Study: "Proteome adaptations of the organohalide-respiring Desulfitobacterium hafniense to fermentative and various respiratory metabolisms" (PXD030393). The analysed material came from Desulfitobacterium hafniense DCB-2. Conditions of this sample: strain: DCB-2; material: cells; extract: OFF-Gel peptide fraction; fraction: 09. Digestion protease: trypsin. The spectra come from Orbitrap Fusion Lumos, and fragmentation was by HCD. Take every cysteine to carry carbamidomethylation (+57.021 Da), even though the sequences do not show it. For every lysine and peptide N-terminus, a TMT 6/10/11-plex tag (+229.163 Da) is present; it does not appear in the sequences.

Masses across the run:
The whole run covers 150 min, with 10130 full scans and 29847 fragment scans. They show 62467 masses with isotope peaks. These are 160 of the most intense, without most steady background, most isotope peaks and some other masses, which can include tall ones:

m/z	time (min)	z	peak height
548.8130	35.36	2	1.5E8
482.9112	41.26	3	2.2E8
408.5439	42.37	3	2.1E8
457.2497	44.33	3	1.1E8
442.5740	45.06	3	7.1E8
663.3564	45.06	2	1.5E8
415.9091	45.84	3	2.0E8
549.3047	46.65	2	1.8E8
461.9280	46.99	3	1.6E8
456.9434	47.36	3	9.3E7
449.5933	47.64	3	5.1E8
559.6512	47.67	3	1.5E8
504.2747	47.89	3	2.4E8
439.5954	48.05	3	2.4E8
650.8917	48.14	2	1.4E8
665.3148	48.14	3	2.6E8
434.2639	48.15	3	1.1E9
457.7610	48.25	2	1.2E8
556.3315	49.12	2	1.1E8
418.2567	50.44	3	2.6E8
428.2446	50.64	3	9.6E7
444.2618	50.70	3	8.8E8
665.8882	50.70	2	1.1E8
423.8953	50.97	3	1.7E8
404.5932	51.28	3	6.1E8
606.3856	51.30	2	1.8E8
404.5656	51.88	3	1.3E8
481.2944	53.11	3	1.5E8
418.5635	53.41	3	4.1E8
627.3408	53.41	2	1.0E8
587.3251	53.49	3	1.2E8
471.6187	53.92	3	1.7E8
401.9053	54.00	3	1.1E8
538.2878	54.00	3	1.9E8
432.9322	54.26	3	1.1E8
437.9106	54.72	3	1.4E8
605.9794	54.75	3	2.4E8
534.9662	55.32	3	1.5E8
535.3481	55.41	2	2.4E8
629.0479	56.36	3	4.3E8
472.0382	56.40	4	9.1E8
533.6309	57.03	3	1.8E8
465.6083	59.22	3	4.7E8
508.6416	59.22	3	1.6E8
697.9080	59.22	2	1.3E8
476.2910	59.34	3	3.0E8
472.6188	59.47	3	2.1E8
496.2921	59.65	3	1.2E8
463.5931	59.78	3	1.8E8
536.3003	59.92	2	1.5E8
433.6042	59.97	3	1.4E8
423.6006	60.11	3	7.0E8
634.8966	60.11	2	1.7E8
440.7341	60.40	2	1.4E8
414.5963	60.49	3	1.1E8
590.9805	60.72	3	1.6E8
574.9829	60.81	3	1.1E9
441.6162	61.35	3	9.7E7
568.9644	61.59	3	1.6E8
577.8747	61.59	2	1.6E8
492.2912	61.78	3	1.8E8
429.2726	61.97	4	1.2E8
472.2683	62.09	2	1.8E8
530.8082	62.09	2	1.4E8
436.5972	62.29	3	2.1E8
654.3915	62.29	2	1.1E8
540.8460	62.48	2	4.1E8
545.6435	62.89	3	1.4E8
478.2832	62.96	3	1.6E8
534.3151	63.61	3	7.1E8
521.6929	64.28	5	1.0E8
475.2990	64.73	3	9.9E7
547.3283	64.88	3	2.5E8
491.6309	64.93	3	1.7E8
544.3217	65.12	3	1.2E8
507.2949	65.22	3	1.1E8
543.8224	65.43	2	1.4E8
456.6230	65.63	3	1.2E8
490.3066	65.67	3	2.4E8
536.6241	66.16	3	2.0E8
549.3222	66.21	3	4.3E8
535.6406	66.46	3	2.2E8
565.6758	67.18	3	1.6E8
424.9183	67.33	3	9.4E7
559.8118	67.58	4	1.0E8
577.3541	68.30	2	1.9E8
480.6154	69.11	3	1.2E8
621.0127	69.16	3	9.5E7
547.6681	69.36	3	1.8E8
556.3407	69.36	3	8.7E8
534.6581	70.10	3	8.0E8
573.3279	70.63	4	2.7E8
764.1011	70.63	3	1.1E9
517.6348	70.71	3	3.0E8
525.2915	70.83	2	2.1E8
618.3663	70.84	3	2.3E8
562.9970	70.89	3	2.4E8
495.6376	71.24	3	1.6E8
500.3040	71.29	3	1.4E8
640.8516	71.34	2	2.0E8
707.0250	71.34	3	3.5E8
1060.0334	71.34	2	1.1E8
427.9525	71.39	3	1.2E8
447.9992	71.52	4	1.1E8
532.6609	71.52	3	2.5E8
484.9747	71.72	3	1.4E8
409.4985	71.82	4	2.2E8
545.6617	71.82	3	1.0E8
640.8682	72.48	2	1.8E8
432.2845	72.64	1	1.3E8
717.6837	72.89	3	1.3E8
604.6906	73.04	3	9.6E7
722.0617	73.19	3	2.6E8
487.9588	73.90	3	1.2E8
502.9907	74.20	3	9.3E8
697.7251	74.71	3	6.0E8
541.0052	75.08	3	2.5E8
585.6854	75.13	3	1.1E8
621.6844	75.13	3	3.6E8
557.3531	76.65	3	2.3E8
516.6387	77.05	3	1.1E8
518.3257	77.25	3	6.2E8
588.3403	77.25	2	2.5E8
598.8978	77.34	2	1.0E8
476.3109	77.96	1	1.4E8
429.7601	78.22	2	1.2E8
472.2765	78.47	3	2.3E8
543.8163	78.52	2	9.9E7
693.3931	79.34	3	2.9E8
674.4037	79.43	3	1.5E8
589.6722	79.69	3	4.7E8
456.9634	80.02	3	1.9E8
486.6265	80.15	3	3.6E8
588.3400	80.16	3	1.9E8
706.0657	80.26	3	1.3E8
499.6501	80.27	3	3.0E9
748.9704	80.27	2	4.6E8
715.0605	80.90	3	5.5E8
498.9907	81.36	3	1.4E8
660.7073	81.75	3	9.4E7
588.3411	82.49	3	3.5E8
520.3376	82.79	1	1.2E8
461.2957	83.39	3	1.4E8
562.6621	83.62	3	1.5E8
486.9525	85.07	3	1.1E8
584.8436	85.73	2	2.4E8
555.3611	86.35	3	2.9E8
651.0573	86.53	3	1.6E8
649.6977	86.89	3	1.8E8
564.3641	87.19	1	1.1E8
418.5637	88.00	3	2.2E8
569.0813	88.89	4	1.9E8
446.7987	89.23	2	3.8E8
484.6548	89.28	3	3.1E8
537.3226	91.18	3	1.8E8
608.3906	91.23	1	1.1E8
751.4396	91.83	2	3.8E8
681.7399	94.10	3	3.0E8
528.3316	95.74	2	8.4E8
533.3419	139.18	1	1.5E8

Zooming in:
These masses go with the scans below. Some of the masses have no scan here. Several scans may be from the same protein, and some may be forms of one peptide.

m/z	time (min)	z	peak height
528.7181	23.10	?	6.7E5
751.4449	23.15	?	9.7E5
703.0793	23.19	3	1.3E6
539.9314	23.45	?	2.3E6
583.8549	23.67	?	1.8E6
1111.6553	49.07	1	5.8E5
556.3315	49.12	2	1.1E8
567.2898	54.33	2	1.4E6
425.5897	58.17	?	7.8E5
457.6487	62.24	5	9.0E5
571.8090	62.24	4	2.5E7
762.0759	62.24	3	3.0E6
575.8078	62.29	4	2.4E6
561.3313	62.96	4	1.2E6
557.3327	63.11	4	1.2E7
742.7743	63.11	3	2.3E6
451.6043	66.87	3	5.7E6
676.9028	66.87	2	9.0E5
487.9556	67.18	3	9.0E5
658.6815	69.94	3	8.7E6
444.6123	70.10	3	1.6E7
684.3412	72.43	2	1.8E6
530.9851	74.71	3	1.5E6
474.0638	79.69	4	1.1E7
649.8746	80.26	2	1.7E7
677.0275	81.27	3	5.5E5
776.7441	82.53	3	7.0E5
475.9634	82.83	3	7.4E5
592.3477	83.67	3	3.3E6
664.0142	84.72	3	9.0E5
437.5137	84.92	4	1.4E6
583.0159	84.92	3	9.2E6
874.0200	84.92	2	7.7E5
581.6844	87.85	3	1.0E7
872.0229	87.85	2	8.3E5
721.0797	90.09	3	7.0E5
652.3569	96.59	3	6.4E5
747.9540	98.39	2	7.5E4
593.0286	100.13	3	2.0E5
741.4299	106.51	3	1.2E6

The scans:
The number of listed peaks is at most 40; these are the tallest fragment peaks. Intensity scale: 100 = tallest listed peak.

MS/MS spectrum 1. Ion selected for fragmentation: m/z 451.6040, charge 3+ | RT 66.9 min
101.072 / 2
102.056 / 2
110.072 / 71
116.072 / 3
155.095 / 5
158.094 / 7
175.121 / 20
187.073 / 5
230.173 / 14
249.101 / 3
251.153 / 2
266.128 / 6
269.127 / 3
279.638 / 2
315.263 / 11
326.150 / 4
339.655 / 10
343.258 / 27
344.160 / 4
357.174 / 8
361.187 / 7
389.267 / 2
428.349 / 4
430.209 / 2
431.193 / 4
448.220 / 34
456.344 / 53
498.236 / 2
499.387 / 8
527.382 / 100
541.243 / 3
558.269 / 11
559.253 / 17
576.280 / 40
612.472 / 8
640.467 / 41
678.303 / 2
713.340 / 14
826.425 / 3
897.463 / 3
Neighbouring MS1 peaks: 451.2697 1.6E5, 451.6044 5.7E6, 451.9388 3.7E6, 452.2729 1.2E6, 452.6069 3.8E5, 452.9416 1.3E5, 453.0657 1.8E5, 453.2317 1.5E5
Peak labels: 175.12 y1; 361.19 y3; 448.22 y4; 576.28 y5; 713.34 y6; 357.17 y6^2; 826.43 y7; 897.46 y8; 343.26 b1; 456.34 b2; 527.38 b3; 640.47 b4; 389.27 b5^2; 158.09 y1-17; 344.16 y3-17; 430.21 y4-18; 431.19 y4-17; 558.27 y5-18; 559.25 y5-17; 279.64 y5-18^2; 315.26 a1; 428.35 a2; 499.39 a3; 612.47 a4; 187.07 internal GE; 251.15 internal LH; 266.13 internal HQ; 101.07 Imm-Q; 102.06 Imm-E; 110.07 Imm-H; 230.17 intact tag
Top candidate: ILALHQSGER, probability 99%

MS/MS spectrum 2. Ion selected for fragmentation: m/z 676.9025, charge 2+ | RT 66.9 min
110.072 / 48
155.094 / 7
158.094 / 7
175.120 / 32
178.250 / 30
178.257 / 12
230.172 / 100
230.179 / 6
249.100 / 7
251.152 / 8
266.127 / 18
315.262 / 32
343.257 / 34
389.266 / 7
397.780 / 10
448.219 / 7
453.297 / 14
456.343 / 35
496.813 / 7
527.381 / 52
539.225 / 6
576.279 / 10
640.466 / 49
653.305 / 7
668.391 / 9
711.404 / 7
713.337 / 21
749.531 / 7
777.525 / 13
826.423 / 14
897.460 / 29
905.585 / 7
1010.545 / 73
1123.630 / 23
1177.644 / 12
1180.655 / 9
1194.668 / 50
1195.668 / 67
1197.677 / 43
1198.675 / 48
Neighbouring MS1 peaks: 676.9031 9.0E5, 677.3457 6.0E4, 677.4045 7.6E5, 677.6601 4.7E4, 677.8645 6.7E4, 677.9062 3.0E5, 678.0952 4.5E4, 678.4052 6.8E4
Same neutral mass as scan 1, in a different charge state and at about the same time. Shared peaks include scan 1's b4, b5^2, y1, y4, y5, y6, y7 and y8.
Peak labels: 175.12 y1; 448.22 y4; 576.28 y5; 713.34 y6; 826.42 y7; 897.46 y8; 1010.55 y9; 343.26 b1; 456.34 b2; 527.38 b3; 640.47 b4; 777.53 b5; 389.27 b5^2; 905.59 b6; 453.30 b6^2; 496.81 b7^2; 158.09 y1-17; 315.26 a1; 749.53 a5; 668.39 prec-17^2; 251.15 internal LH; 266.13 internal HQ; 110.07 Imm-H; 230.17 intact tag
Top candidate: ILALHQSGER, probability 99%

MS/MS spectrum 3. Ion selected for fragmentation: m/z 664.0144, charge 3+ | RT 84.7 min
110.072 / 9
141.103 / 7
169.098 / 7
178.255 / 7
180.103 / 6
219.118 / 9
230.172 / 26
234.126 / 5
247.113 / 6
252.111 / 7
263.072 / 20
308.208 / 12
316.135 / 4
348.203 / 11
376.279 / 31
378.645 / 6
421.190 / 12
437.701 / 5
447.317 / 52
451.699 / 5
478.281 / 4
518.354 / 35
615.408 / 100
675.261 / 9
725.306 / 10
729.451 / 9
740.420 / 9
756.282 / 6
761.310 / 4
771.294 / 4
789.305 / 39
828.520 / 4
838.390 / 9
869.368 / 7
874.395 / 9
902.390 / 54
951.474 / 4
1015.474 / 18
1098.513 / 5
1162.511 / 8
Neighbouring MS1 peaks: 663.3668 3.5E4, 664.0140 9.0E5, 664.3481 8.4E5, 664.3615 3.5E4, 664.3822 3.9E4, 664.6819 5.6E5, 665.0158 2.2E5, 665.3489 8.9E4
Peak labels: none
Top candidate: not identified

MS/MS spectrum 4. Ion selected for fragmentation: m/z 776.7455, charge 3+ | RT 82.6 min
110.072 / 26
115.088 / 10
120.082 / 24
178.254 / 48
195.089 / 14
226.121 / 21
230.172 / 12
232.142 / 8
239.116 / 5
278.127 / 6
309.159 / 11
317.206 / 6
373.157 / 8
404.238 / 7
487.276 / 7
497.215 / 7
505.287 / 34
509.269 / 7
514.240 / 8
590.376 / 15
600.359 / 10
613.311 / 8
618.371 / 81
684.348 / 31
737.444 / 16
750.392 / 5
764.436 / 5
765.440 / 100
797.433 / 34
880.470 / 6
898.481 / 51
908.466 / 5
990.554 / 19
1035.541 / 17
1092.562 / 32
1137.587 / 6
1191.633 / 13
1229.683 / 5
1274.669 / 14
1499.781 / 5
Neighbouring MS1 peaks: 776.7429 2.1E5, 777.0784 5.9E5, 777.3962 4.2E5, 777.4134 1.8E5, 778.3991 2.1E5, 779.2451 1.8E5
Peak labels: 232.14 y2; 514.24 y4; 613.31 y5; 684.35 y6; 797.43 y7; 898.48 y8; 1035.54 y9; 1092.56 y10; 1191.63 y11; 317.21 b1; 404.24 b2; 505.29 b3; 618.37 b4; 765.44 b5; 990.55 b7; 1137.59 b8; 497.22 y4-17; 880.47 y8-18; 509.27 y9-18^2; 1274.67 y12-64; 1499.78 y14-64; 487.28 b3-18; 600.36 b4-18; 1229.68 b10-64; 590.38 a4; 737.44 a5; 195.09 internal GH; 226.12 internal PQ; 239.12 internal HT; 373.16 internal PQM(+15.99); 110.07 Imm-H; 120.08 Imm-F; 230.17 intact tag
Top candidate: SSTIFPQM(+15.99)VGHTIAVH(+15.99)EGR, probability 70%; alternatively anything else, probability 30%

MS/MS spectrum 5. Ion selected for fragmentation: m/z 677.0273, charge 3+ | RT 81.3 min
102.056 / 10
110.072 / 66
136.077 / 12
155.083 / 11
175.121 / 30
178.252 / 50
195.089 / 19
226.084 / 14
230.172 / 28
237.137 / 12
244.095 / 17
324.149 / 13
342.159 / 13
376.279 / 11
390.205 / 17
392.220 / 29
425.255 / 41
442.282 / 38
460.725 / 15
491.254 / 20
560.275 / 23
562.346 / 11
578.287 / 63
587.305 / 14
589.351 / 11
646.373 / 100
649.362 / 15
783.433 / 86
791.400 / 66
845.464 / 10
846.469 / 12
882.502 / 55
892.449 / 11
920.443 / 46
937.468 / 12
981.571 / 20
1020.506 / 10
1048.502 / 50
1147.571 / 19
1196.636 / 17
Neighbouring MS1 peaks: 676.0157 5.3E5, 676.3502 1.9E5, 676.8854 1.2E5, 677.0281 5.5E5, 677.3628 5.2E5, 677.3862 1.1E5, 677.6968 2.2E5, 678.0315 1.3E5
Peak labels: 175.12 y1; 442.28 y4; 589.35 y5; 646.37 y6; 783.43 y7; 392.22 y7^2; 882.50 y8; 981.57 y9; 390.21 b1; 491.25 b2; 578.29 b3; 791.40 b5; 920.44 b6; 1048.50 b7; 1147.57 b8; 425.26 y4-17; 560.28 b3-18; 892.45 a6; 1020.51 a7; 155.08 internal PG; 195.09 internal HG; 226.08 internal NE-18; 237.14 internal VH; 244.10 internal NE; 342.16 internal HGF; 102.06 Imm-E; 110.07 Imm-H; 230.17 intact tag
Top candidate: CTSVNEQVVHGFPGLR, probability 99%

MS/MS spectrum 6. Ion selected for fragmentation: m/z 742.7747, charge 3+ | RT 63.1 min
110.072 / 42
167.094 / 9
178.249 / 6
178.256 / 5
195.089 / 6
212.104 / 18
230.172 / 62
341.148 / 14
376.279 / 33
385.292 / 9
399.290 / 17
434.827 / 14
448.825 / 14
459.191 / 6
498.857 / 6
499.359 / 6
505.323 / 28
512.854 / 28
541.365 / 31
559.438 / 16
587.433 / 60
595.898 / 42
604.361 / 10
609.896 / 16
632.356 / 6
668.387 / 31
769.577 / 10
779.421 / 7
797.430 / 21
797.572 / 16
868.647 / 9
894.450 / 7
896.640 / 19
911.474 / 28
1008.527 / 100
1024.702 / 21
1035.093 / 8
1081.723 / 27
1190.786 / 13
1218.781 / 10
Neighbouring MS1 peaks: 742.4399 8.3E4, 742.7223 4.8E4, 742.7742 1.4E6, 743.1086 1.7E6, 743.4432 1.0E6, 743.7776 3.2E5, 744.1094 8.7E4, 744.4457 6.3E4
Peak labels: 376.28 y1; 505.32 y2; 668.39 y3; 797.43 y4; 911.47 y5; 1008.53 y6; 587.43 b1; 797.57 b3; 399.29 b3^2; 896.64 b4; 448.83 b4^2; 1024.70 b5; 512.85 b5^2; 1081.72 b6; 541.37 b6^2; 1218.78 b7; 609.90 b7^2; 779.42 y4-18; 894.45 y5-17; 559.44 a1; 769.58 a3; 868.65 a4; 1190.79 a7; 167.09 internal GH-28; 195.09 internal GH; 212.10 internal PN; 341.15 internal PNE; 632.36 internal PLVQGH; 110.07 Imm-H; 230.17 intact tag
Top candidate: KPLVQGHPNEYEK, probability 99%

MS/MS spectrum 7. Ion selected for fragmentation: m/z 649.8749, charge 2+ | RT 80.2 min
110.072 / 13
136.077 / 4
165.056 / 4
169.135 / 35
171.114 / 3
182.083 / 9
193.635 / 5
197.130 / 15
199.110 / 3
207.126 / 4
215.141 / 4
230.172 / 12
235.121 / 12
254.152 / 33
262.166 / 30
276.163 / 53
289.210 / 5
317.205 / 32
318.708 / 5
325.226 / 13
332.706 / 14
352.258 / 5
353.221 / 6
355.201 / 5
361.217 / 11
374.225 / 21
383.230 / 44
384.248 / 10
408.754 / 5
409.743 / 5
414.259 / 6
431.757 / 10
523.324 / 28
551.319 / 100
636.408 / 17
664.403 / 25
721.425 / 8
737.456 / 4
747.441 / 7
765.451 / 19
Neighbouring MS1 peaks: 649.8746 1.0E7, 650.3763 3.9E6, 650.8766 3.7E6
Peak labels: 182.08 y1; 317.21 b1; 414.26 b2; 551.32 b3; 664.40 b4; 765.45 b5; 383.23 b5^2; 431.76 b6^2; 747.44 b5-18; 374.23 b5-18^2; 289.21 a1; 523.32 a3; 636.41 a4; 737.46 a5; 169.14 internal PV-28; 171.11 internal TP-28; 197.13 internal PV; 199.11 internal TP; 207.13 internal PH-28; 215.14 internal IT; 235.12 internal PH; 254.15 internal PVG; 353.22 internal PVGV; 355.20 internal TPVG; 110.07 Imm-H; 136.08 Imm-Y; 230.17 intact tag
Top candidate: SPHITPVGVY, probability 99%

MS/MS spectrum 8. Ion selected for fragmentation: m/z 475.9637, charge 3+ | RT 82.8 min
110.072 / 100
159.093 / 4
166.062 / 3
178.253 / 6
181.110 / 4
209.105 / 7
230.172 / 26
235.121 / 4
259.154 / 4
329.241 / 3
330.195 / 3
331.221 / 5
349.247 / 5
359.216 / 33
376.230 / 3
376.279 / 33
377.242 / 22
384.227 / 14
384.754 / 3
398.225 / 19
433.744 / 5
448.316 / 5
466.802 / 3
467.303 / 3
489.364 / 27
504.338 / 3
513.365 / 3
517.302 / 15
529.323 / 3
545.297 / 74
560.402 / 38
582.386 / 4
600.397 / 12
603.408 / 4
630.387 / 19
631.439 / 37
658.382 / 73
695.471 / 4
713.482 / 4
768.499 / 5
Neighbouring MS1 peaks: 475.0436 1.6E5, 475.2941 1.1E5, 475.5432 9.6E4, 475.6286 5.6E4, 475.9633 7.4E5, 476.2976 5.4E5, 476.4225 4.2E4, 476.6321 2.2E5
Peak labels: 376.28 y1; 489.36 y2; 560.40 y3; 631.44 y4; 768.50 y5; 384.75 y5^2; 359.22 b1; 545.30 b2; 658.38 b3; 398.23 b4^2; 433.74 b5^2; 331.22 a1; 517.30 a2; 630.39 a3; 181.11 internal HA-28; 209.11 internal HA; 110.07 Imm-H; 159.09 Imm-W; 230.17 intact tag
Top candidate: EWIHAALK, probability 99%

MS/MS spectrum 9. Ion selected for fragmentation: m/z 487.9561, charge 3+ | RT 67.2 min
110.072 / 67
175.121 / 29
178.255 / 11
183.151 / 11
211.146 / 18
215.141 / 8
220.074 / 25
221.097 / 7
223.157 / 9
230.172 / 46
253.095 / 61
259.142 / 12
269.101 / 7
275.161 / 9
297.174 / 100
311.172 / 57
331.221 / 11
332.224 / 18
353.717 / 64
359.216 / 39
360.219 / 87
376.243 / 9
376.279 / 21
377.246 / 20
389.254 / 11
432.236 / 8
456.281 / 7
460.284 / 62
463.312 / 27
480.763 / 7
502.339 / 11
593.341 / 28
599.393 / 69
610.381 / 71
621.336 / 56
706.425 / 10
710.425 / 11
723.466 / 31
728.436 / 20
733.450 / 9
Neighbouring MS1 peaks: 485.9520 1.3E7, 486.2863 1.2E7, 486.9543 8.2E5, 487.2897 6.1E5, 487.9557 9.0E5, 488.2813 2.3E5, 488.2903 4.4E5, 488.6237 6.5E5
Peak labels: 175.12 y1; 389.25 y3; 502.34 y4; 599.39 y5; 728.44 y6; 621.34 b3; 311.17 b3^2; 432.24 b5^2; 480.76 b6^2; 259.14 y2-17; 710.43 y6-18; 456.28 a2; 593.34 a3; 110.07 Imm-H; 230.17 intact tag
Top candidate: H(+15.99)THIEPLITR, probability 35%; alternatively HTH(+15.99)IEPLITR, probability 35%; alternatively anything else, probability 30%
Localization is not certain.

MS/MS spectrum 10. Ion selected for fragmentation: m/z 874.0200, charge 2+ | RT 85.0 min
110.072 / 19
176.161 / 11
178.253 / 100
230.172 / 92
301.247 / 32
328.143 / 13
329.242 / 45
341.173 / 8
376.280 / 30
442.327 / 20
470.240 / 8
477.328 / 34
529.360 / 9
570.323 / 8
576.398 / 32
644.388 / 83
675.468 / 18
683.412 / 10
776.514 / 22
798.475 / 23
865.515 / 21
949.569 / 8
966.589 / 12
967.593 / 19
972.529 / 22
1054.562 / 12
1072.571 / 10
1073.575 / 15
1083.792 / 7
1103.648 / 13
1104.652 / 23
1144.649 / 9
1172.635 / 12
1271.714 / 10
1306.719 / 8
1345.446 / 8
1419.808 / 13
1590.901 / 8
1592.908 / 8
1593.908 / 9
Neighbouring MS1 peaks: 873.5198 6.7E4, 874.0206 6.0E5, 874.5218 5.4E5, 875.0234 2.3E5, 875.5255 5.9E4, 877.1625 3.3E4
Peak labels: 376.28 y1; 477.33 y2; 576.40 y3; 675.47 y4; 776.51 y5; 966.59 y6; 1103.65 y7; 329.24 b1; 442.33 b2; 529.36 b3; 644.39 b4; 1072.57 b7; 949.57 y6-17; 1054.56 b7-18; 301.25 a1; 328.14 internal HW(+3.99); 110.07 Imm-H; 230.17 intact tag
Top candidate: VLSDHW(+3.99)TVVTK, probability 90%

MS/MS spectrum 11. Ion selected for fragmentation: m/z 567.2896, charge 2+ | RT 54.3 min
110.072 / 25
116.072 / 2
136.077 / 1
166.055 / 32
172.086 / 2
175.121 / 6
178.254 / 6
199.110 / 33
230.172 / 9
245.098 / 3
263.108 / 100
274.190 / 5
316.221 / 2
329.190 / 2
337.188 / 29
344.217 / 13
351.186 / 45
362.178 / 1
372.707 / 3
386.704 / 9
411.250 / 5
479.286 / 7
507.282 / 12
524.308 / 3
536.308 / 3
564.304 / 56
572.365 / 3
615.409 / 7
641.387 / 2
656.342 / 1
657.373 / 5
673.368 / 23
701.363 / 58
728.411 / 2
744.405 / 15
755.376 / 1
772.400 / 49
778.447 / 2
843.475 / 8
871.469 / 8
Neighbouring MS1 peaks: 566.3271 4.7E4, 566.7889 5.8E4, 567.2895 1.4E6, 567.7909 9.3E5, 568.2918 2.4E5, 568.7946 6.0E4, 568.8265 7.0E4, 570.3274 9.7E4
Peak labels: 166.06 y1; 263.11 y2; 362.18 y3; 344.22 b1; 507.28 b2; 564.30 b3; 701.36 b4; 351.19 b4^2; 772.40 b5; 386.70 b5^2; 871.47 b6; 199.11 y2-64; 245.10 y2-18; 755.38 b5-17; 316.22 a1; 479.29 a2; 536.31 a3; 673.37 a4; 744.41 a5; 843.48 a6; 110.07 Imm-H; 136.08 Imm-Y; 230.17 intact tag
Top candidate: NYGHAVPM(+15.99), probability 98%

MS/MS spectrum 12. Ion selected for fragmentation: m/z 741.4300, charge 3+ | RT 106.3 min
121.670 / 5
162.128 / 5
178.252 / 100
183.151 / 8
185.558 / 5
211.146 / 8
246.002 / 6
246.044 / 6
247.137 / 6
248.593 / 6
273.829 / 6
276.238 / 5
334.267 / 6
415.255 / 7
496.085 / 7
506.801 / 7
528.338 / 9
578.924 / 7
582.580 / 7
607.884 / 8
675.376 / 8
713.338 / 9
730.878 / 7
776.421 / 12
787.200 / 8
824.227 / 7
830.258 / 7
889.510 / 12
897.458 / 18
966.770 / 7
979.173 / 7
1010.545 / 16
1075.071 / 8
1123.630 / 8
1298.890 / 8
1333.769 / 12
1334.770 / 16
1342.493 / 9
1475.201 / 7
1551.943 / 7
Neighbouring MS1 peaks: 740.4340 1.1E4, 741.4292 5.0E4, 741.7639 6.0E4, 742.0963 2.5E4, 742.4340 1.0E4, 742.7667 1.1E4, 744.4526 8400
Against scan 2, the neutral mass is about 869.48 Da heavier. Shared peaks include that scan's y6, y8 and y9.
Peak labels: 713.34 y6; 897.46 y8; 1010.55 y9; 1123.63 y10; 1333.77 y12; 415.26 b2; 528.34 b3; 675.38 b4; 776.42 b5; 889.51 b6; 1334.77 y12 M+1
Top candidate: QGIM(+15.99)TLPLILALHQSGER, probability 99%

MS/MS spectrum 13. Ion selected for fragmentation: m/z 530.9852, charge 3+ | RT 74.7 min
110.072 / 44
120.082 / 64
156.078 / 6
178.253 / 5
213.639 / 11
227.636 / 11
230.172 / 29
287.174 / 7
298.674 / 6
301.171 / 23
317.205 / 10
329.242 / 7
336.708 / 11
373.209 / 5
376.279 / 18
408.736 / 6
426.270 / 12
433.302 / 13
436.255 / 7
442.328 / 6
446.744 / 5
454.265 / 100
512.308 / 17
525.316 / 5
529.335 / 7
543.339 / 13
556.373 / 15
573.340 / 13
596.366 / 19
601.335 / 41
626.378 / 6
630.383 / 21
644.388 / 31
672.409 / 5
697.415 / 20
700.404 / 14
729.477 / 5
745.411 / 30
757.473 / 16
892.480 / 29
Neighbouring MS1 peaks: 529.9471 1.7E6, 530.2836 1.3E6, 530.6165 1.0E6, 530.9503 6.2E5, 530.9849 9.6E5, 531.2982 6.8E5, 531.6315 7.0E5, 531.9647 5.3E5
Peak labels: 376.28 y1; 433.30 y2; 596.37 y3; 697.42 y4; 543.34 b3; 644.39 b4; 757.47 b5; 408.74 y5-18^2; 626.38 b4-18; 729.48 a5; 110.07 Imm-H; 230.17 intact tag
Top candidate: IAETIHTYGK, probability 99%

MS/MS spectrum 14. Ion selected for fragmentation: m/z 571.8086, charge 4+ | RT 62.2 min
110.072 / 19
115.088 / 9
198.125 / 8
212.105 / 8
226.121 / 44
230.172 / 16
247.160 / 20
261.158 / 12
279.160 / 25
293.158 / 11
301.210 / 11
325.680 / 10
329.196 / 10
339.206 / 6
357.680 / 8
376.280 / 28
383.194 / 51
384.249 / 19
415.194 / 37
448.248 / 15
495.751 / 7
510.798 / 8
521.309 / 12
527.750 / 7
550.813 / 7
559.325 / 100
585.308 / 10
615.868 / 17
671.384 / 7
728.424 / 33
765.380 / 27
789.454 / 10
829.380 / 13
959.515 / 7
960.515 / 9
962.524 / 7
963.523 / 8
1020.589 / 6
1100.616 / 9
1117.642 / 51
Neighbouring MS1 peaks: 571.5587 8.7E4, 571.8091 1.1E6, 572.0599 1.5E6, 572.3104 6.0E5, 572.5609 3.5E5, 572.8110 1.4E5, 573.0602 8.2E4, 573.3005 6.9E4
Peak labels: 329.20 y3; 1020.59 y7; 510.80 y7^2; 1117.64 y8; 559.33 y8^2; 615.87 y9^2; 728.42 y11^2; 301.21 b1; 448.25 b2; 585.31 b3; 293.16 b3^2; 357.68 b4^2; 829.38 b5; 415.19 b5^2; 527.75 b7^2; 1100.62 y8-17; 550.81 y8-17^2; 671.38 y10-17^2; 384.25 b2-64; 521.31 b3-64; 765.38 b5-64; 198.13 internal PQ-28; 212.11 internal PN; 226.12 internal PQ; 339.21 internal PQI; 789.45 internal PNYGK; 110.07 Imm-H; 230.17 intact tag
Top candidate: AM(+15.99)HEDPQIPNYGKPGR, probability 99%

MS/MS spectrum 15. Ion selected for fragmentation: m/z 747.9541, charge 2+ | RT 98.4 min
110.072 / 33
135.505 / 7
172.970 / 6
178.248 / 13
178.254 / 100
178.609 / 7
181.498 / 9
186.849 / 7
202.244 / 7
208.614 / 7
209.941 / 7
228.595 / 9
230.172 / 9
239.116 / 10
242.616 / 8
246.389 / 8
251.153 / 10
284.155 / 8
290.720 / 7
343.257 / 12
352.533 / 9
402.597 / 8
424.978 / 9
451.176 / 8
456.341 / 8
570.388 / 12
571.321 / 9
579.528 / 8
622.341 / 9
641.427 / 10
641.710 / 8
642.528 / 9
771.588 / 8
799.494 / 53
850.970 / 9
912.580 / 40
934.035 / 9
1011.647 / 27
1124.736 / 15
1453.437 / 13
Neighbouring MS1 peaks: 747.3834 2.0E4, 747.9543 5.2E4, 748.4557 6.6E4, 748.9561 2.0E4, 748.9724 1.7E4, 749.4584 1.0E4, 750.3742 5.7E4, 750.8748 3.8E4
Peak labels: 343.26 b1; 456.34 b2; 570.39 b3; 641.43 b4; 799.49 b6; 912.58 b7; 1011.65 b8; 1124.74 b9; 110.07 Imm-H; 230.17 intact tag
Top candidate: LINATGIVLHTN, probability 99%

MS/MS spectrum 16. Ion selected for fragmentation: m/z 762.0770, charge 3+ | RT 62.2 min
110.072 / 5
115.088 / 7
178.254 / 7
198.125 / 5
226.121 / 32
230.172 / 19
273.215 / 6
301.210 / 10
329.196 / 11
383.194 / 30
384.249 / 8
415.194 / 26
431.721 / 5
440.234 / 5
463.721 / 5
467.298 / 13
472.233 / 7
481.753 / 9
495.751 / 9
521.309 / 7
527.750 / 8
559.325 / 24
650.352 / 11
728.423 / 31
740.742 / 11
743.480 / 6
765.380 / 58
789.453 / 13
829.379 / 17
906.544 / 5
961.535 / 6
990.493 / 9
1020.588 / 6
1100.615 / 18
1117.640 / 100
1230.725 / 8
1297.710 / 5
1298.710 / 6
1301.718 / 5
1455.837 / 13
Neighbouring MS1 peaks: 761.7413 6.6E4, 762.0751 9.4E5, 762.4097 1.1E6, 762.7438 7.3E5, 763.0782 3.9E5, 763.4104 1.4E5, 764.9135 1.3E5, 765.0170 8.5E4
Same neutral mass as scan 14, in a different charge state and at about the same time. Shared peaks include scan 14's b5, b5^2, b7^2, y3, y7, y8, y8^2 and y11^2.
Peak labels: 329.20 y3; 743.48 y5; 906.54 y6; 1020.59 y7; 1117.64 y8; 559.33 y8^2; 1230.73 y9; 1455.84 y11; 728.42 y11^2; 301.21 b1; 829.38 b5; 415.19 b5^2; 463.72 b6^2; 527.75 b7^2; 1100.62 y8-17; 384.25 b2-64; 521.31 b3-64; 650.35 b4-64; 765.38 b5-64; 990.49 b7-64; 273.22 a1; 740.74 prec-64^3; 198.13 internal PQ-28; 226.12 internal PQ; 789.45 internal PNYGK; 110.07 Imm-H; 230.17 intact tag
Top candidate: AM(+15.99)HEDPQIPNYGKPGR, probability 99%

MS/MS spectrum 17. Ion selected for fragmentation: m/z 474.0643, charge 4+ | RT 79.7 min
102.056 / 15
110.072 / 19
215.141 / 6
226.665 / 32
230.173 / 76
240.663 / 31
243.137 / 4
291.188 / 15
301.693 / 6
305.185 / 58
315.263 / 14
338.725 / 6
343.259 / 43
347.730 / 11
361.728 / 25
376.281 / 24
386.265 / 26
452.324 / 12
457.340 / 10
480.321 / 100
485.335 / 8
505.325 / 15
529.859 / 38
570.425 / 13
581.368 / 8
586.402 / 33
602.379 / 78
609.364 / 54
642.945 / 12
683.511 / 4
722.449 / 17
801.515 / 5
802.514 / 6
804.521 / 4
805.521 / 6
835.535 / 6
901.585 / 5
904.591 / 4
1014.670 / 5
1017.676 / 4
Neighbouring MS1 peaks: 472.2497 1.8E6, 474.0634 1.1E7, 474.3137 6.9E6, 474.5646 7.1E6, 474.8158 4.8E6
Peak labels: 376.28 y1; 505.33 y2; 602.38 y3; 301.69 y3^2; 529.86 y5^2; 586.40 y6^2; 642.95 y7^2; 343.26 b1; 480.32 b2; 240.66 b2^2; 609.36 b3; 305.19 b3^2; 722.45 b4; 361.73 b4^2; 835.54 b5; 315.26 a1; 452.32 a2; 581.37 a3; 215.14 internal EL-28; 243.14 internal EL; 457.34 internal VK; 570.43 internal LVK; 683.51 internal LLVK; 102.06 Imm-E; 110.07 Imm-H; 230.17 intact tag
Top candidate: LHELLVKPEK, probability 99%

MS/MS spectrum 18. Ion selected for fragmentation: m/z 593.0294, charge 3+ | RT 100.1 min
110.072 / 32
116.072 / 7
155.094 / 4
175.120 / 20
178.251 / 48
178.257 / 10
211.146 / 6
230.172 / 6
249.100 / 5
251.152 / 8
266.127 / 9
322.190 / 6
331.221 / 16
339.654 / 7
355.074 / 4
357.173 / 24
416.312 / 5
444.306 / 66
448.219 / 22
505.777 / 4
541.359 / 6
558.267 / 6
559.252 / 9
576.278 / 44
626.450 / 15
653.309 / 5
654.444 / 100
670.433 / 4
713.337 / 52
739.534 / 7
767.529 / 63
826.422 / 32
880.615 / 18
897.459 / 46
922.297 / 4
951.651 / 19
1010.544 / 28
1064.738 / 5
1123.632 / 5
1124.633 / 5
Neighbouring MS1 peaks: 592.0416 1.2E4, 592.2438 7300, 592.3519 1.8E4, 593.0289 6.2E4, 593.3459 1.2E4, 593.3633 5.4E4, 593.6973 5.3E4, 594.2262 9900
Compared with scan 2, the neutral mass is about 424.28 Da heavier. Recurring here: scan 2's y1, y4, y5, y6, y7, y8 and y9. Moved by the same mass: that scan's b1 to 767.53 (b5 here), b2 to 880.62 (b6 here), b3 to 951.65 (b7 here), b4 to 1064.74 (b8 here).
Peak labels: 175.12 y1; 448.22 y4; 576.28 y5; 713.34 y6; 357.17 y6^2; 826.42 y7; 897.46 y8; 1010.54 y9; 505.78 y9^2; 1123.63 y10; 331.22 b1; 444.31 b2; 541.36 b3; 654.44 b4; 767.53 b5; 880.62 b6; 951.65 b7; 1064.74 b8; 558.27 y5-18; 559.25 y5-17; 416.31 a2; 626.45 a4; 739.53 a5; 211.15 internal LP; 251.15 internal LH; 266.13 internal HQ; 322.19 internal ALH; 110.07 Imm-H; 230.17 intact tag; 1124.63 y10 M+1
Top candidate: TLPLILALHQSGER, probability 99%

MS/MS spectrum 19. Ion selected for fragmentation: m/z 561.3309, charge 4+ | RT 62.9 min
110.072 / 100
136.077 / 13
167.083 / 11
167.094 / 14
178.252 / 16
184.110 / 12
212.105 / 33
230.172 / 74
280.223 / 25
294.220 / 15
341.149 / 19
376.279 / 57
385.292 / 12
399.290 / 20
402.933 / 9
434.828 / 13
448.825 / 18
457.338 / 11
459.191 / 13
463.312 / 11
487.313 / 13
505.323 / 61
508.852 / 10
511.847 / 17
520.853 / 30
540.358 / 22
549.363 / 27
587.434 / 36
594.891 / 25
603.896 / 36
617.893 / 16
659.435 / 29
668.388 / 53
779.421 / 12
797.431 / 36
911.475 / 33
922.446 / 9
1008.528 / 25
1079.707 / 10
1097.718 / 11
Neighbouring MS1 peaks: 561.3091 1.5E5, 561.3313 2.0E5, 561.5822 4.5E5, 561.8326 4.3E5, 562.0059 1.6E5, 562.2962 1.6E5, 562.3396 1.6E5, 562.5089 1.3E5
Peak labels: none
Top candidate: no confident match

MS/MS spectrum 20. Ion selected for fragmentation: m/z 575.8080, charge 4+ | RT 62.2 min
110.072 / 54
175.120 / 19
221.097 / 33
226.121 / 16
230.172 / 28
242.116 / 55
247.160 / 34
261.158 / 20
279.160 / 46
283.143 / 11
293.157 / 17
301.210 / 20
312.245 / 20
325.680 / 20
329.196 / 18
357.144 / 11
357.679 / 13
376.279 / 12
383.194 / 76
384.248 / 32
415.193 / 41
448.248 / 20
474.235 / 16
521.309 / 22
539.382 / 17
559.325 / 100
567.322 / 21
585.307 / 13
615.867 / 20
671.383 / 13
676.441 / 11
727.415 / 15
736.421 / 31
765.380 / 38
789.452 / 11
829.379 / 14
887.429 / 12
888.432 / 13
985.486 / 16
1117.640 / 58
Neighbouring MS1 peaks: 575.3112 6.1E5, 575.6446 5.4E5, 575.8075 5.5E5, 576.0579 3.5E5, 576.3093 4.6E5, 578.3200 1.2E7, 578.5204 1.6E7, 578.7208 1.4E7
Compared with scan 16, this peptide measures about 15.99 Da heavier. Shared peaks include scan 16's b1, b5, b5^2, y3, y8 and y8^2. Moved by the same mass, divided by the ion's charge: that scan's y11^2 to 736.42.
Peak labels: 175.12 y1; 329.20 y3; 1117.64 y8; 559.33 y8^2; 615.87 y9^2; 736.42 y11^2; 301.21 b1; 448.25 b2; 585.31 b3; 293.16 b3^2; 357.68 b4^2; 829.38 b5; 415.19 b5^2; 671.38 y10-17^2; 384.25 b2-64; 521.31 b3-64; 765.38 b5-64; 242.12 internal P(+15.99)Q; 357.14 internal DP(+15.99)Q; 789.45 internal PNYGK; 110.07 Imm-H; 230.17 intact tag
Top candidate: AM(+15.99)HEDP(+15.99)QIPNYGKPGR, probability 70%; alternatively anything else, probability 30%

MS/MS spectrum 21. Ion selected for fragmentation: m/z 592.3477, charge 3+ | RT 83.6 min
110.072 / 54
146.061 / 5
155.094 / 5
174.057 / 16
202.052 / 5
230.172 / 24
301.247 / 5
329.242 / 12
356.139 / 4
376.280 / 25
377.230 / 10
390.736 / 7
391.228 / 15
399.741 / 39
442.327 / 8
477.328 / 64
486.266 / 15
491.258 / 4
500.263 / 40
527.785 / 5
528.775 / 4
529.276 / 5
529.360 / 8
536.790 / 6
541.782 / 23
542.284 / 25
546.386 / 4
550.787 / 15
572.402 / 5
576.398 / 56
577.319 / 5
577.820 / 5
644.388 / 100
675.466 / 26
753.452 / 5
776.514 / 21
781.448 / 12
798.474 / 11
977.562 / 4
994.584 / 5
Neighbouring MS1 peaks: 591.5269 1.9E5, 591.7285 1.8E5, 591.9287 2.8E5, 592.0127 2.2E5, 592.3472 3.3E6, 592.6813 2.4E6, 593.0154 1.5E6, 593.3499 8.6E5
Relative to scan 10, this peptide measures about 28.00 Da heavier. Recurring here: that scan's b2, b3, b4, y1, y2, y3, y4 and y5. Shifted by that mass: that scan's y6 to 994.58.
Peak labels: 376.28 y1; 477.33 y2; 576.40 y3; 675.47 y4; 776.51 y5; 994.58 y6; 329.24 b1; 442.33 b2; 529.36 b3; 644.39 b4; 781.45 b5; 391.23 b5^2; 500.26 b6^2; 550.79 b7^2; 977.56 y6-17; 491.26 b6-18^2; 541.78 b7-18^2; 301.25 a1; 753.45 a5; 356.14 internal HW(+31.99); 110.07 Imm-H; 230.17 intact tag; 542.28 b7-18^2 M+1
Top candidate: VLSDHW(+31.99)TVVTK, probability 90%

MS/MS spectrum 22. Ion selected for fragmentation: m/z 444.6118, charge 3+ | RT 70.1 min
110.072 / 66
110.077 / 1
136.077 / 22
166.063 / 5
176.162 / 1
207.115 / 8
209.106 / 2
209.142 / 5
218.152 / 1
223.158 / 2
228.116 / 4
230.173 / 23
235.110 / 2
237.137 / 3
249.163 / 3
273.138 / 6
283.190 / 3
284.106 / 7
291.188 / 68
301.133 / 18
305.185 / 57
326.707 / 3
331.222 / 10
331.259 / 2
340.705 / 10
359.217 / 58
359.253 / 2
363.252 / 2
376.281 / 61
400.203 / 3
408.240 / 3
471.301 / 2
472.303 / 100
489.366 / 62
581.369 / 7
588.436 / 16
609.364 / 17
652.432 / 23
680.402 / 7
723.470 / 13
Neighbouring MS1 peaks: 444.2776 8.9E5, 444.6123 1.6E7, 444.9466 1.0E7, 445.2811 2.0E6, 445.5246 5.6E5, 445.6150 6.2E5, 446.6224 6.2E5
Peak labels: 376.28 y1; 489.37 y2; 652.43 y3; 723.47 y4; 359.22 b1; 472.30 b2; 609.36 b3; 305.19 b3^2; 680.40 b4; 340.71 b4^2; 359.25 y1-17; 331.22 a1; 581.37 a3; 207.12 internal AY-28; 209.11 internal HA; 235.11 internal AY; 110.07 Imm-H; 136.08 Imm-Y; 230.17 intact tag
Top candidate: ELHAYIK, probability 99%

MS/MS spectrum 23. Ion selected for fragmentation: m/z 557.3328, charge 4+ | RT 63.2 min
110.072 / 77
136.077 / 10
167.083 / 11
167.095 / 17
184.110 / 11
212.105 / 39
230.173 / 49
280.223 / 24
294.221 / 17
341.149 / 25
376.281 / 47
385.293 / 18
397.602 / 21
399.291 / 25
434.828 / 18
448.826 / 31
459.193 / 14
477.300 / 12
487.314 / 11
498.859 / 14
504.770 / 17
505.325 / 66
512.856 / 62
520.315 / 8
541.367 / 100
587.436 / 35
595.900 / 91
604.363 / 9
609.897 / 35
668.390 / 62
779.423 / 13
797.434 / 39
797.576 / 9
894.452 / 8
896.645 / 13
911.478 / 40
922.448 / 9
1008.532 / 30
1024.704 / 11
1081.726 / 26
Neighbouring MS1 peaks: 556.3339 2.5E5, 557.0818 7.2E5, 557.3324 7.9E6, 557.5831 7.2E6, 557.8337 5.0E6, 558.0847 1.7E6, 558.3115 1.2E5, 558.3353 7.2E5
Same neutral mass as scan 6, in a different charge state and at about the same time. Recurring here: that scan's b6^2, b7^2, y1, y2, y3, y4, y5 and y6.
Peak labels: 376.28 y1; 505.33 y2; 668.39 y3; 797.43 y4; 911.48 y5; 1008.53 y6; 504.77 y6^2; 587.44 b1; 294.22 b1^2; 797.58 b3; 399.29 b3^2; 896.65 b4; 448.83 b4^2; 1024.70 b5; 512.86 b5^2; 1081.73 b6; 541.37 b6^2; 609.90 b7^2; 477.30 b9^3; 520.32 b10^3; 487.31 y2-18; 779.42 y4-18; 894.45 y5-17; 184.11 internal PN-28; 212.11 internal PN; 341.15 internal PNE; 110.07 Imm-H; 136.08 Imm-Y; 230.17 intact tag
Top candidate: KPLVQGHPNEYEK, probability 99%

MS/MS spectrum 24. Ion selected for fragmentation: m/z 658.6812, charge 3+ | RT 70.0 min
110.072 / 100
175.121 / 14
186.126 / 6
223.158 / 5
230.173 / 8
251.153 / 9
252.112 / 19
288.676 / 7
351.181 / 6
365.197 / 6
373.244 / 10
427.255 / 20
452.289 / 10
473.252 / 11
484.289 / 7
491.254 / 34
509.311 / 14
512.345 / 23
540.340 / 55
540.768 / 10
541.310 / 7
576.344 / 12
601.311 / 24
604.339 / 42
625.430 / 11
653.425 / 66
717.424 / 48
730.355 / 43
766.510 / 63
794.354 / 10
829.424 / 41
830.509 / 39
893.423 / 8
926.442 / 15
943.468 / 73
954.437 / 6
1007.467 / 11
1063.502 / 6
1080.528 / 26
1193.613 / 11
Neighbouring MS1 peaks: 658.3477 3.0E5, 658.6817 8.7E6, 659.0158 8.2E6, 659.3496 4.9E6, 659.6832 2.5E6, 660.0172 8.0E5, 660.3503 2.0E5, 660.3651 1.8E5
Peak labels: 175.12 y1; 794.35 y6; 893.42 y7; 1007.47 y8; 491.25 b2; 604.34 b3; 717.42 b4; 830.51 b5; 484.29 b6^2; 541.31 b7^2; 473.25 y4-64; 601.31 y5-64; 730.36 y6-64; 829.42 y7-64; 943.47 y8-64; 1080.53 y9-64; 1193.61 y10-64; 427.26 b2-64; 540.34 b3-64; 653.43 b4-64; 766.51 b5-64; 576.34 a3; 351.18 internal HNV; 365.20 internal LHN; 110.07 Imm-H; 230.17 intact tag
Top candidate: M(+15.99)NLILHNVEQSQM(+15.99)R, probability 99%

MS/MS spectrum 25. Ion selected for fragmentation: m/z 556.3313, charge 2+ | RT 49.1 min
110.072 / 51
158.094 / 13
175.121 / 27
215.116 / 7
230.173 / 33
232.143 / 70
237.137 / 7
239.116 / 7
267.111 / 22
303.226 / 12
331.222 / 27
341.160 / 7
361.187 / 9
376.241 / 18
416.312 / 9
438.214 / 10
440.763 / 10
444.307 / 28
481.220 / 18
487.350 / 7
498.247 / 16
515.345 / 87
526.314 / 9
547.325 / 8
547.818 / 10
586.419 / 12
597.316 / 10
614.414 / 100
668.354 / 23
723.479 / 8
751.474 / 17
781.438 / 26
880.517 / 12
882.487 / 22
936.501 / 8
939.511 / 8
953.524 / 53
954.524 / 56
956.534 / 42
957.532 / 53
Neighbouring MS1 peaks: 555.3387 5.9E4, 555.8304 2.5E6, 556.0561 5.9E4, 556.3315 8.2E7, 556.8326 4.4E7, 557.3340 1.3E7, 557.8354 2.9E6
Peak labels: 175.12 y1; 232.14 y2; 361.19 y3; 498.25 y4; 597.32 y5; 668.35 y6; 781.44 y7; 331.22 b1; 444.31 b2; 515.35 b3; 614.41 b4; 751.47 b5; 376.24 b5^2; 880.52 b6; 440.76 b6^2; 158.09 y1-17; 215.12 y2-17; 481.22 y4-17; 303.23 a1; 416.31 a2; 487.35 a3; 586.42 a4; 723.48 a5; 547.33 prec-18^2; 547.82 prec-17^2; 237.14 internal VH; 239.12 internal HE-28; 267.11 internal HE; 110.07 Imm-H; 230.17 intact tag
Top candidate: TIAVHEGR, probability 99%

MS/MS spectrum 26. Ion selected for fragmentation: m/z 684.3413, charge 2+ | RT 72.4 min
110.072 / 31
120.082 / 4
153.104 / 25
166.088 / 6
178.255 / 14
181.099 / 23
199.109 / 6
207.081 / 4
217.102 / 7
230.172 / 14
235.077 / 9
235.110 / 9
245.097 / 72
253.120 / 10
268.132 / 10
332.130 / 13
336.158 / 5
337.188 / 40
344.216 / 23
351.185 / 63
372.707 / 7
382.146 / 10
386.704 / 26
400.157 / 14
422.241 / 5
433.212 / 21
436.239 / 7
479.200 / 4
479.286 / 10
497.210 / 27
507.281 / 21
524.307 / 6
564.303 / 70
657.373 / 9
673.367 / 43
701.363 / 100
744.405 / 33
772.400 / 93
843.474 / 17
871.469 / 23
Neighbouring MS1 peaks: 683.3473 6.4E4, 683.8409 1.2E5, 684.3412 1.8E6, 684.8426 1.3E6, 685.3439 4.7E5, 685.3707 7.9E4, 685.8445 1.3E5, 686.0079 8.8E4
Compared with scan 11, the neutral mass is about 234.10 Da heavier. Recurring here: scan 11's b1, b2, b3, b4, b5, b5^2 and b6. Shifted by that mass: scan 11's y1 to 400.16 (y3 here), y2 to 497.21 (y4 here).
Peak labels: 166.09 y1; 253.12 y2; 400.16 y3; 497.21 y4; 344.22 b1; 507.28 b2; 564.30 b3; 701.36 b4; 772.40 b5; 386.70 b5^2; 871.47 b6; 436.24 b6^2; 235.11 y2-18; 336.16 y3-64; 382.15 y3-18; 433.21 y4-64; 479.20 y4-18; 479.29 a2; 673.37 a4; 744.41 a5; 843.47 a6; 207.08 internal M(+15.99)S-28; 217.10 internal PM(+15.99)-28; 235.08 internal M(+15.99)S; 245.10 internal PM(+15.99); 332.13 internal PM(+15.99)S; 110.07 Imm-H; 120.08 Imm-F; 230.17 intact tag
Top candidate: NYGHAVPM(+15.99)SF, probability 95%

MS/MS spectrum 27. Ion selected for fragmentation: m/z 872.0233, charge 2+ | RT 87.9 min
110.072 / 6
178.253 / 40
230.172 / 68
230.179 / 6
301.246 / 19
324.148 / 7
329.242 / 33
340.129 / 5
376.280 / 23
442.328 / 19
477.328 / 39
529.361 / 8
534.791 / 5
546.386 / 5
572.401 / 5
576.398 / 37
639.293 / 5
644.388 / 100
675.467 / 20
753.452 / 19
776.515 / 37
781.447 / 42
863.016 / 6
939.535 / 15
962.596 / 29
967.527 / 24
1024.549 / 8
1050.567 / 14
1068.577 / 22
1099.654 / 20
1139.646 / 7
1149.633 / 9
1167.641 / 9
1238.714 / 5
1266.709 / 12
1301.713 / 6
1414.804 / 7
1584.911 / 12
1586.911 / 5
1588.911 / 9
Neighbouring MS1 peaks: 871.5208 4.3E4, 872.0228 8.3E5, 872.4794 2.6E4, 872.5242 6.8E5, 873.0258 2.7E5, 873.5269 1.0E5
Relative to scan 10, the neutral mass is about 3.99 Da lighter. Shared peaks include that scan's b2, b3, b4, y1, y2, y3, y4 and y5. Shifted by that mass: scan 10's b7 to 1068.58, y6 to 962.60, y7 to 1099.65.
Peak labels: 376.28 y1; 477.33 y2; 576.40 y3; 675.47 y4; 776.52 y5; 962.60 y6; 1099.65 y7; 1301.71 y9; 1414.80 y10; 329.24 b1; 442.33 b2; 529.36 b3; 644.39 b4; 781.45 b5; 967.53 b6; 1068.58 b7; 534.79 b7^2; 1167.64 b8; 1266.71 b9; 1050.57 b7-18; 1149.63 b8-18; 301.25 a1; 753.45 a5; 939.54 a6; 1139.65 a8; 1238.71 a9; 863.02 prec-18^2; 324.15 internal HW; 340.13 internal SDH; 110.07 Imm-H; 230.17 intact tag
Top candidate: VLSDHWTVVTK, probability 99%

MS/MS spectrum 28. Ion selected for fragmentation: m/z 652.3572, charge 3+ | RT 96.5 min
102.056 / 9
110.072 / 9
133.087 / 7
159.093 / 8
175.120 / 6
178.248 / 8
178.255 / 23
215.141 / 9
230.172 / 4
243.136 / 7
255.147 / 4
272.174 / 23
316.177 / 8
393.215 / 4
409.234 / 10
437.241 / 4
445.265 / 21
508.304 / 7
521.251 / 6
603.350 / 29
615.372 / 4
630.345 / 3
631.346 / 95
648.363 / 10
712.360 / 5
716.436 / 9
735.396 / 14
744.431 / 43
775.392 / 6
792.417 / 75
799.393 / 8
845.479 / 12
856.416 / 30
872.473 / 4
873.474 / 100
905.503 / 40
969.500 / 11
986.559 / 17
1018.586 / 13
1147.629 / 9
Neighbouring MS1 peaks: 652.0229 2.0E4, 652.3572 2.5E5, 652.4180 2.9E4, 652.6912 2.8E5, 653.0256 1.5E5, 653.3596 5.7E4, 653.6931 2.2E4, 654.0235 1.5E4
Peak labels: 175.12 y1; 272.17 y2; 409.23 y3; 508.30 y4; 712.36 y6; 799.39 y7; 856.42 y8; 969.50 y9; 445.27 b3; 631.35 b4; 744.43 b5; 873.47 b6; 986.56 b7; 255.15 y2-17; 648.36 y6-64; 735.40 y7-64; 792.42 y8-64; 905.50 y9-64; 1018.59 y10-64; 1147.63 y11-64; 603.35 a4; 716.44 a5; 845.48 a6; 215.14 internal IE-28; 243.14 internal IE; 102.06 Imm-E; 110.07 Imm-H; 159.09 Imm-W; 230.17 intact tag
Top candidate: GTGWIEILGSGM(+15.99)VHPR, probability 99%

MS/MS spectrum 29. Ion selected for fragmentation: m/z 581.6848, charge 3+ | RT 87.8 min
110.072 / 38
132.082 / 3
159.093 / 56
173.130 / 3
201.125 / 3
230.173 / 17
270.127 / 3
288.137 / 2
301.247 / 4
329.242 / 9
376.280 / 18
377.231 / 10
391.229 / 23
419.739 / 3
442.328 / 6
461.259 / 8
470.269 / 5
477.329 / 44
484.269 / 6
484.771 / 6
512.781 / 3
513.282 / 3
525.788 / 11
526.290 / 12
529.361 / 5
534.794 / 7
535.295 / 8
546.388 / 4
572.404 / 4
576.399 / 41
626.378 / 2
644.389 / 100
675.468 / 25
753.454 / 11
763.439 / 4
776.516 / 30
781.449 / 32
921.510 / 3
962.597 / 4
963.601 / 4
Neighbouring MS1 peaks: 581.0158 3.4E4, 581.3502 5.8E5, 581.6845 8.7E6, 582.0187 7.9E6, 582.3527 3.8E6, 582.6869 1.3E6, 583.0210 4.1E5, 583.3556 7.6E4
Same neutral mass as scan 27, at another charge and at about the same time. The peaks in common include scan 27's b5, b7^2, y1, y2, y3, y4, y5 and y6.
Peak labels: 376.28 y1; 477.33 y2; 576.40 y3; 675.47 y4; 776.52 y5; 962.60 y6; 329.24 b1; 442.33 b2; 529.36 b3; 644.39 b4; 781.45 b5; 391.23 b5^2; 484.27 b6^2; 534.79 b7^2; 626.38 b4-18; 763.44 b5-18; 525.79 b7-18^2; 301.25 a1; 753.45 a5; 173.13 internal LS-28; 201.13 internal LS; 270.13 internal WT-18; 288.14 internal WT; 110.07 Imm-H; 159.09 Imm-W; 230.17 intact tag; 484.77 b6^2 M+1; 526.29 b7-18^2 M+1; 535.30 b7^2 M+1; 963.60 y6 M+1
Top candidate: VLSDHWTVVTK, probability 99%

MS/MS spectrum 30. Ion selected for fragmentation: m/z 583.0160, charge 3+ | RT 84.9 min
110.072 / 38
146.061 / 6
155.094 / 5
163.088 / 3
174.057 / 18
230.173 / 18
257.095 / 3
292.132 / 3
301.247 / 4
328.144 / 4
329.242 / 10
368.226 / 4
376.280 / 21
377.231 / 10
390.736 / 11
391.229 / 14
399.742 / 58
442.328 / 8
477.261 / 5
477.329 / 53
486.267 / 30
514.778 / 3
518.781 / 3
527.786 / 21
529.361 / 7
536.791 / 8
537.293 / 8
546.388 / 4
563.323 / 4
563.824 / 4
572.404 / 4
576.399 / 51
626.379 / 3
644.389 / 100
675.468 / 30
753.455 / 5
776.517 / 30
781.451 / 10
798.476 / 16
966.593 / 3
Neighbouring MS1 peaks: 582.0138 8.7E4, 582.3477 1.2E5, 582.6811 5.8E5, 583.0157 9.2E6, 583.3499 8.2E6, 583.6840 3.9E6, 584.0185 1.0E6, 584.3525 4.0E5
The same neutral mass as scan 10, at another charge and at about the same time. Recurring here: that scan's b3, b4, y1, y2, y3, y4, y5 and y6.
Peak labels: 376.28 y1; 477.33 y2; 576.40 y3; 675.47 y4; 776.52 y5; 966.59 y6; 329.24 b1; 442.33 b2; 529.36 b3; 644.39 b4; 781.45 b5; 391.23 b5^2; 486.27 b6^2; 536.79 b7^2; 626.38 b4-18; 477.26 b6-18^2; 527.79 b7-18^2; 301.25 a1; 753.46 a5; 292.13 internal W(+3.99)T; 328.14 internal HW(+3.99); 110.07 Imm-H; 230.17 intact tag; 537.29 b7^2 M+1
Top candidate: VLSDHW(+3.99)TVVTK, probability 90%

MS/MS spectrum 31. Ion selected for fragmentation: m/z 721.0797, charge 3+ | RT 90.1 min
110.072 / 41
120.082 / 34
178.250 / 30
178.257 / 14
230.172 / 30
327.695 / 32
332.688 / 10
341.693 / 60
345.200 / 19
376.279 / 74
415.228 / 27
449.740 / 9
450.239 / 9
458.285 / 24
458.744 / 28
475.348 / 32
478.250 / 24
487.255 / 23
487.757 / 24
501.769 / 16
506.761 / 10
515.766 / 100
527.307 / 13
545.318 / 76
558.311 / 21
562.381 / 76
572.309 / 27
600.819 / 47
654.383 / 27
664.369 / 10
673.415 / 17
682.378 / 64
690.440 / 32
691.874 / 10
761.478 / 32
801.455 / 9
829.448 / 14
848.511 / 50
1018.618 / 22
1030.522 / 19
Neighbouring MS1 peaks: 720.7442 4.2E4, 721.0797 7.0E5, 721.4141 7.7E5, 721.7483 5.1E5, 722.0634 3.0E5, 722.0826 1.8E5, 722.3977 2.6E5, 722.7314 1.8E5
Peak labels: 376.28 y1; 475.35 y2; 562.38 y3; 690.44 y4; 761.48 y5; 848.51 y6; 1018.62 y8; 345.20 b1; 458.29 b2; 545.32 b3; 682.38 b4; 341.69 b4^2; 829.45 b5; 415.23 b5^2; 458.74 b6^2; 487.26 b7^2; 1030.52 b8; 515.77 b8^2; 572.31 b9^2; 600.82 b10^2; 673.42 y4-17; 527.31 b3-18; 664.37 b4-18; 332.69 b4-18^2; 449.74 b6-18^2; 478.25 b7-18^2; 506.76 b8-18^2; 691.87 b12-18^2; 654.38 a4; 801.46 a5; 110.07 Imm-H; 120.08 Imm-F; 230.17 intact tag; 450.24 b6-18^2 M+1; 487.76 b7^2 M+1
Top candidate: DLSHFSGGLGLSAQSVK, probability 99%

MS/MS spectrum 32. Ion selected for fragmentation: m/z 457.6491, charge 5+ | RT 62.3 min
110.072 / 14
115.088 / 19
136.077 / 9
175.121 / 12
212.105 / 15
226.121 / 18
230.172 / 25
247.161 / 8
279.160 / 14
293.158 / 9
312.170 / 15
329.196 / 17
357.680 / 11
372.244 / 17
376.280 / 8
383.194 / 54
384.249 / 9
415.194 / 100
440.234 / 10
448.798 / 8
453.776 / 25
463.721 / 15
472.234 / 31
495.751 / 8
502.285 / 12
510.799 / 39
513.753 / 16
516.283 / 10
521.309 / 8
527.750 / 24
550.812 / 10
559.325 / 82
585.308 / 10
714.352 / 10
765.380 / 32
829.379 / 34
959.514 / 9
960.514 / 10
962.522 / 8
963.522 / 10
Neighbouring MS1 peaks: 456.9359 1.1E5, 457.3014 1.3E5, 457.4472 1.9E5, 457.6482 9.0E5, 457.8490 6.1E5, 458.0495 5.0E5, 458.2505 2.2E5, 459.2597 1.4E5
The same neutral mass as scan 16, at another charge and at about the same time. Shared peaks include scan 16's b5, b5^2, b6^2, b7^2, y3 and y8^2.
Peak labels: 175.12 y1; 329.20 y3; 372.24 y5^2; 453.78 y6^2; 510.80 y7^2; 559.33 y8^2; 585.31 b3; 293.16 b3^2; 714.35 b4; 357.68 b4^2; 829.38 b5; 415.19 b5^2; 463.72 b6^2; 527.75 b7^2; 312.17 y3-17; 502.29 y7-17^2; 550.81 y8-17^2; 384.25 b2-64; 521.31 b3-64; 765.38 b5-64; 212.11 internal PN; 226.12 internal PQ; 110.07 Imm-H; 136.08 Imm-Y; 230.17 intact tag
Top candidate: AM(+15.99)HEDPQIPNYGKPGR, probability 99%

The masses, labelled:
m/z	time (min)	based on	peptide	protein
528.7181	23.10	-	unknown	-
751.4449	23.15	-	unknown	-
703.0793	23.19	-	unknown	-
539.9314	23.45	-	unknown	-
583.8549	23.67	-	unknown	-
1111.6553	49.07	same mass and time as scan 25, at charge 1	TIAVHEGR	rpsS
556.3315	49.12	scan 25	TIAVHEGR	rpsS
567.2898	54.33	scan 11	NYGHAVPM(+15.99)	Uncharacterized protein (B8FXP9)
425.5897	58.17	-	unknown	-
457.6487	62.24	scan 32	AM(+15.99)HEDPQIPNYGKPGR	map
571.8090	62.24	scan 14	AM(+15.99)HEDPQIPNYGKPGR	map
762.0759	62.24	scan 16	AM(+15.99)HEDPQIPNYGKPGR	map
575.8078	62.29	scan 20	AM(+15.99)HEDP(+15.99)QIPNYGKPGR (uncertain)	map, if the peptide is right
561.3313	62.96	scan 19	unknown	-
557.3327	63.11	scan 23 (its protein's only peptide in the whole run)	KPLVQGHPNEYEK	dapB (rests on one peptide)
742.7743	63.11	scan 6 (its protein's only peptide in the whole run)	KPLVQGHPNEYEK	dapB (rests on one peptide)
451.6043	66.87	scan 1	ILALHQSGER	Polyprenyl synthetase (B8G2M9)
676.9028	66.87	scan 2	ILALHQSGER	Polyprenyl synthetase (B8G2M9)
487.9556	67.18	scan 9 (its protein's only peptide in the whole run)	H(+15.99)THIEPLITR (only a guess)	selA, if the peptide is right (rests on one peptide)
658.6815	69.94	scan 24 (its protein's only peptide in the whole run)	M(+15.99)NLILHNVEQSQM(+15.99)R	site-specific DNA-methyltransferase (adenine-specific) (B8FSH9) (rests on one peptide)
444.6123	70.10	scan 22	ELHAYIK	Polyprenyl synthetase (B8G2M9)
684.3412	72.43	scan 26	NYGHAVPM(+15.99)SF	Uncharacterized protein (B8FXP9)
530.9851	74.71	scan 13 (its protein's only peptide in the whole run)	IAETIHTYGK	Cobalamin synthesis protein P47K (B8FV92) (rests on one peptide)
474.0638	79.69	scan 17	LHELLVKPEK	Polyprenyl synthetase (B8G2M9)
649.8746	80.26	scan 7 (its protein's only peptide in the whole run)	SPHITPVGVY	Alanine racemase (B8FZ85) (rests on one peptide)
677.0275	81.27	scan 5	CTSVNEQVVHGFPGLR	map
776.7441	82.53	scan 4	SSTIFPQM(+15.99)VGHTIAVH(+15.99)EGR (uncertain)	rpsS, if the peptide is right
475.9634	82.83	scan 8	EWIHAALK	Wadjet protein JetD C-terminal domain-containing protein (B8FVV0)
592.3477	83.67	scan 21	VLSDHW(+31.99)TVVTK	map
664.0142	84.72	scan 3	unknown	-
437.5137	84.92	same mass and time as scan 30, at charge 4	VLSDHW(+3.99)TVVTK	map
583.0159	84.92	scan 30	VLSDHW(+3.99)TVVTK	map
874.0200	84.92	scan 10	VLSDHW(+3.99)TVVTK	map
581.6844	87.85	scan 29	VLSDHWTVVTK	map
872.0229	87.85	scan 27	VLSDHWTVVTK	map
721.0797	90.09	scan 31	DLSHFSGGLGLSAQSVK	Wadjet protein JetD C-terminal domain-containing protein (B8FVV0)
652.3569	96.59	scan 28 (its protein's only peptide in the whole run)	GTGWIEILGSGM(+15.99)VHPR	pheS (rests on one peptide)
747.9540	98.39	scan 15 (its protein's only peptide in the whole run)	LINATGIVLHTN	selA (rests on one peptide)
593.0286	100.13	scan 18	TLPLILALHQSGER	Polyprenyl synthetase (B8G2M9)
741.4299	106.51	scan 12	QGIM(+15.99)TLPLILALHQSGER	Polyprenyl synthetase (B8G2M9)

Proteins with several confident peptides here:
- Scans 1, 2, 12, 17, 18 and 22: 5 peptides of Polyprenyl synthetase (Dhaf_3361, B8G2M9). These scans cover residues 20-26, 233-250 and 253-262 of its 322 residues.
- Scans 5, 10, 14, 16, 21, 27, 29, 30 and 32: 3 peptides of Methionine aminopeptidase (map, B8G1Y8). These scans cover residues 68-83, 173-188 and 213-223 of its 248 residues. Scan 20 may belong here too.
- Scans 8 and 31: 2 peptides of Wadjet protein JetD C-terminal domain-containing protein (Dhaf_0671, B8FVV0). These scans cover residues 60-67 and 244-260 of its 417 residues.
- Scans 11 and 26: 2 peptides of Uncharacterized protein (Dhaf_4653, B8FXP9). These scans cover residues 133-142 of its 212 residues.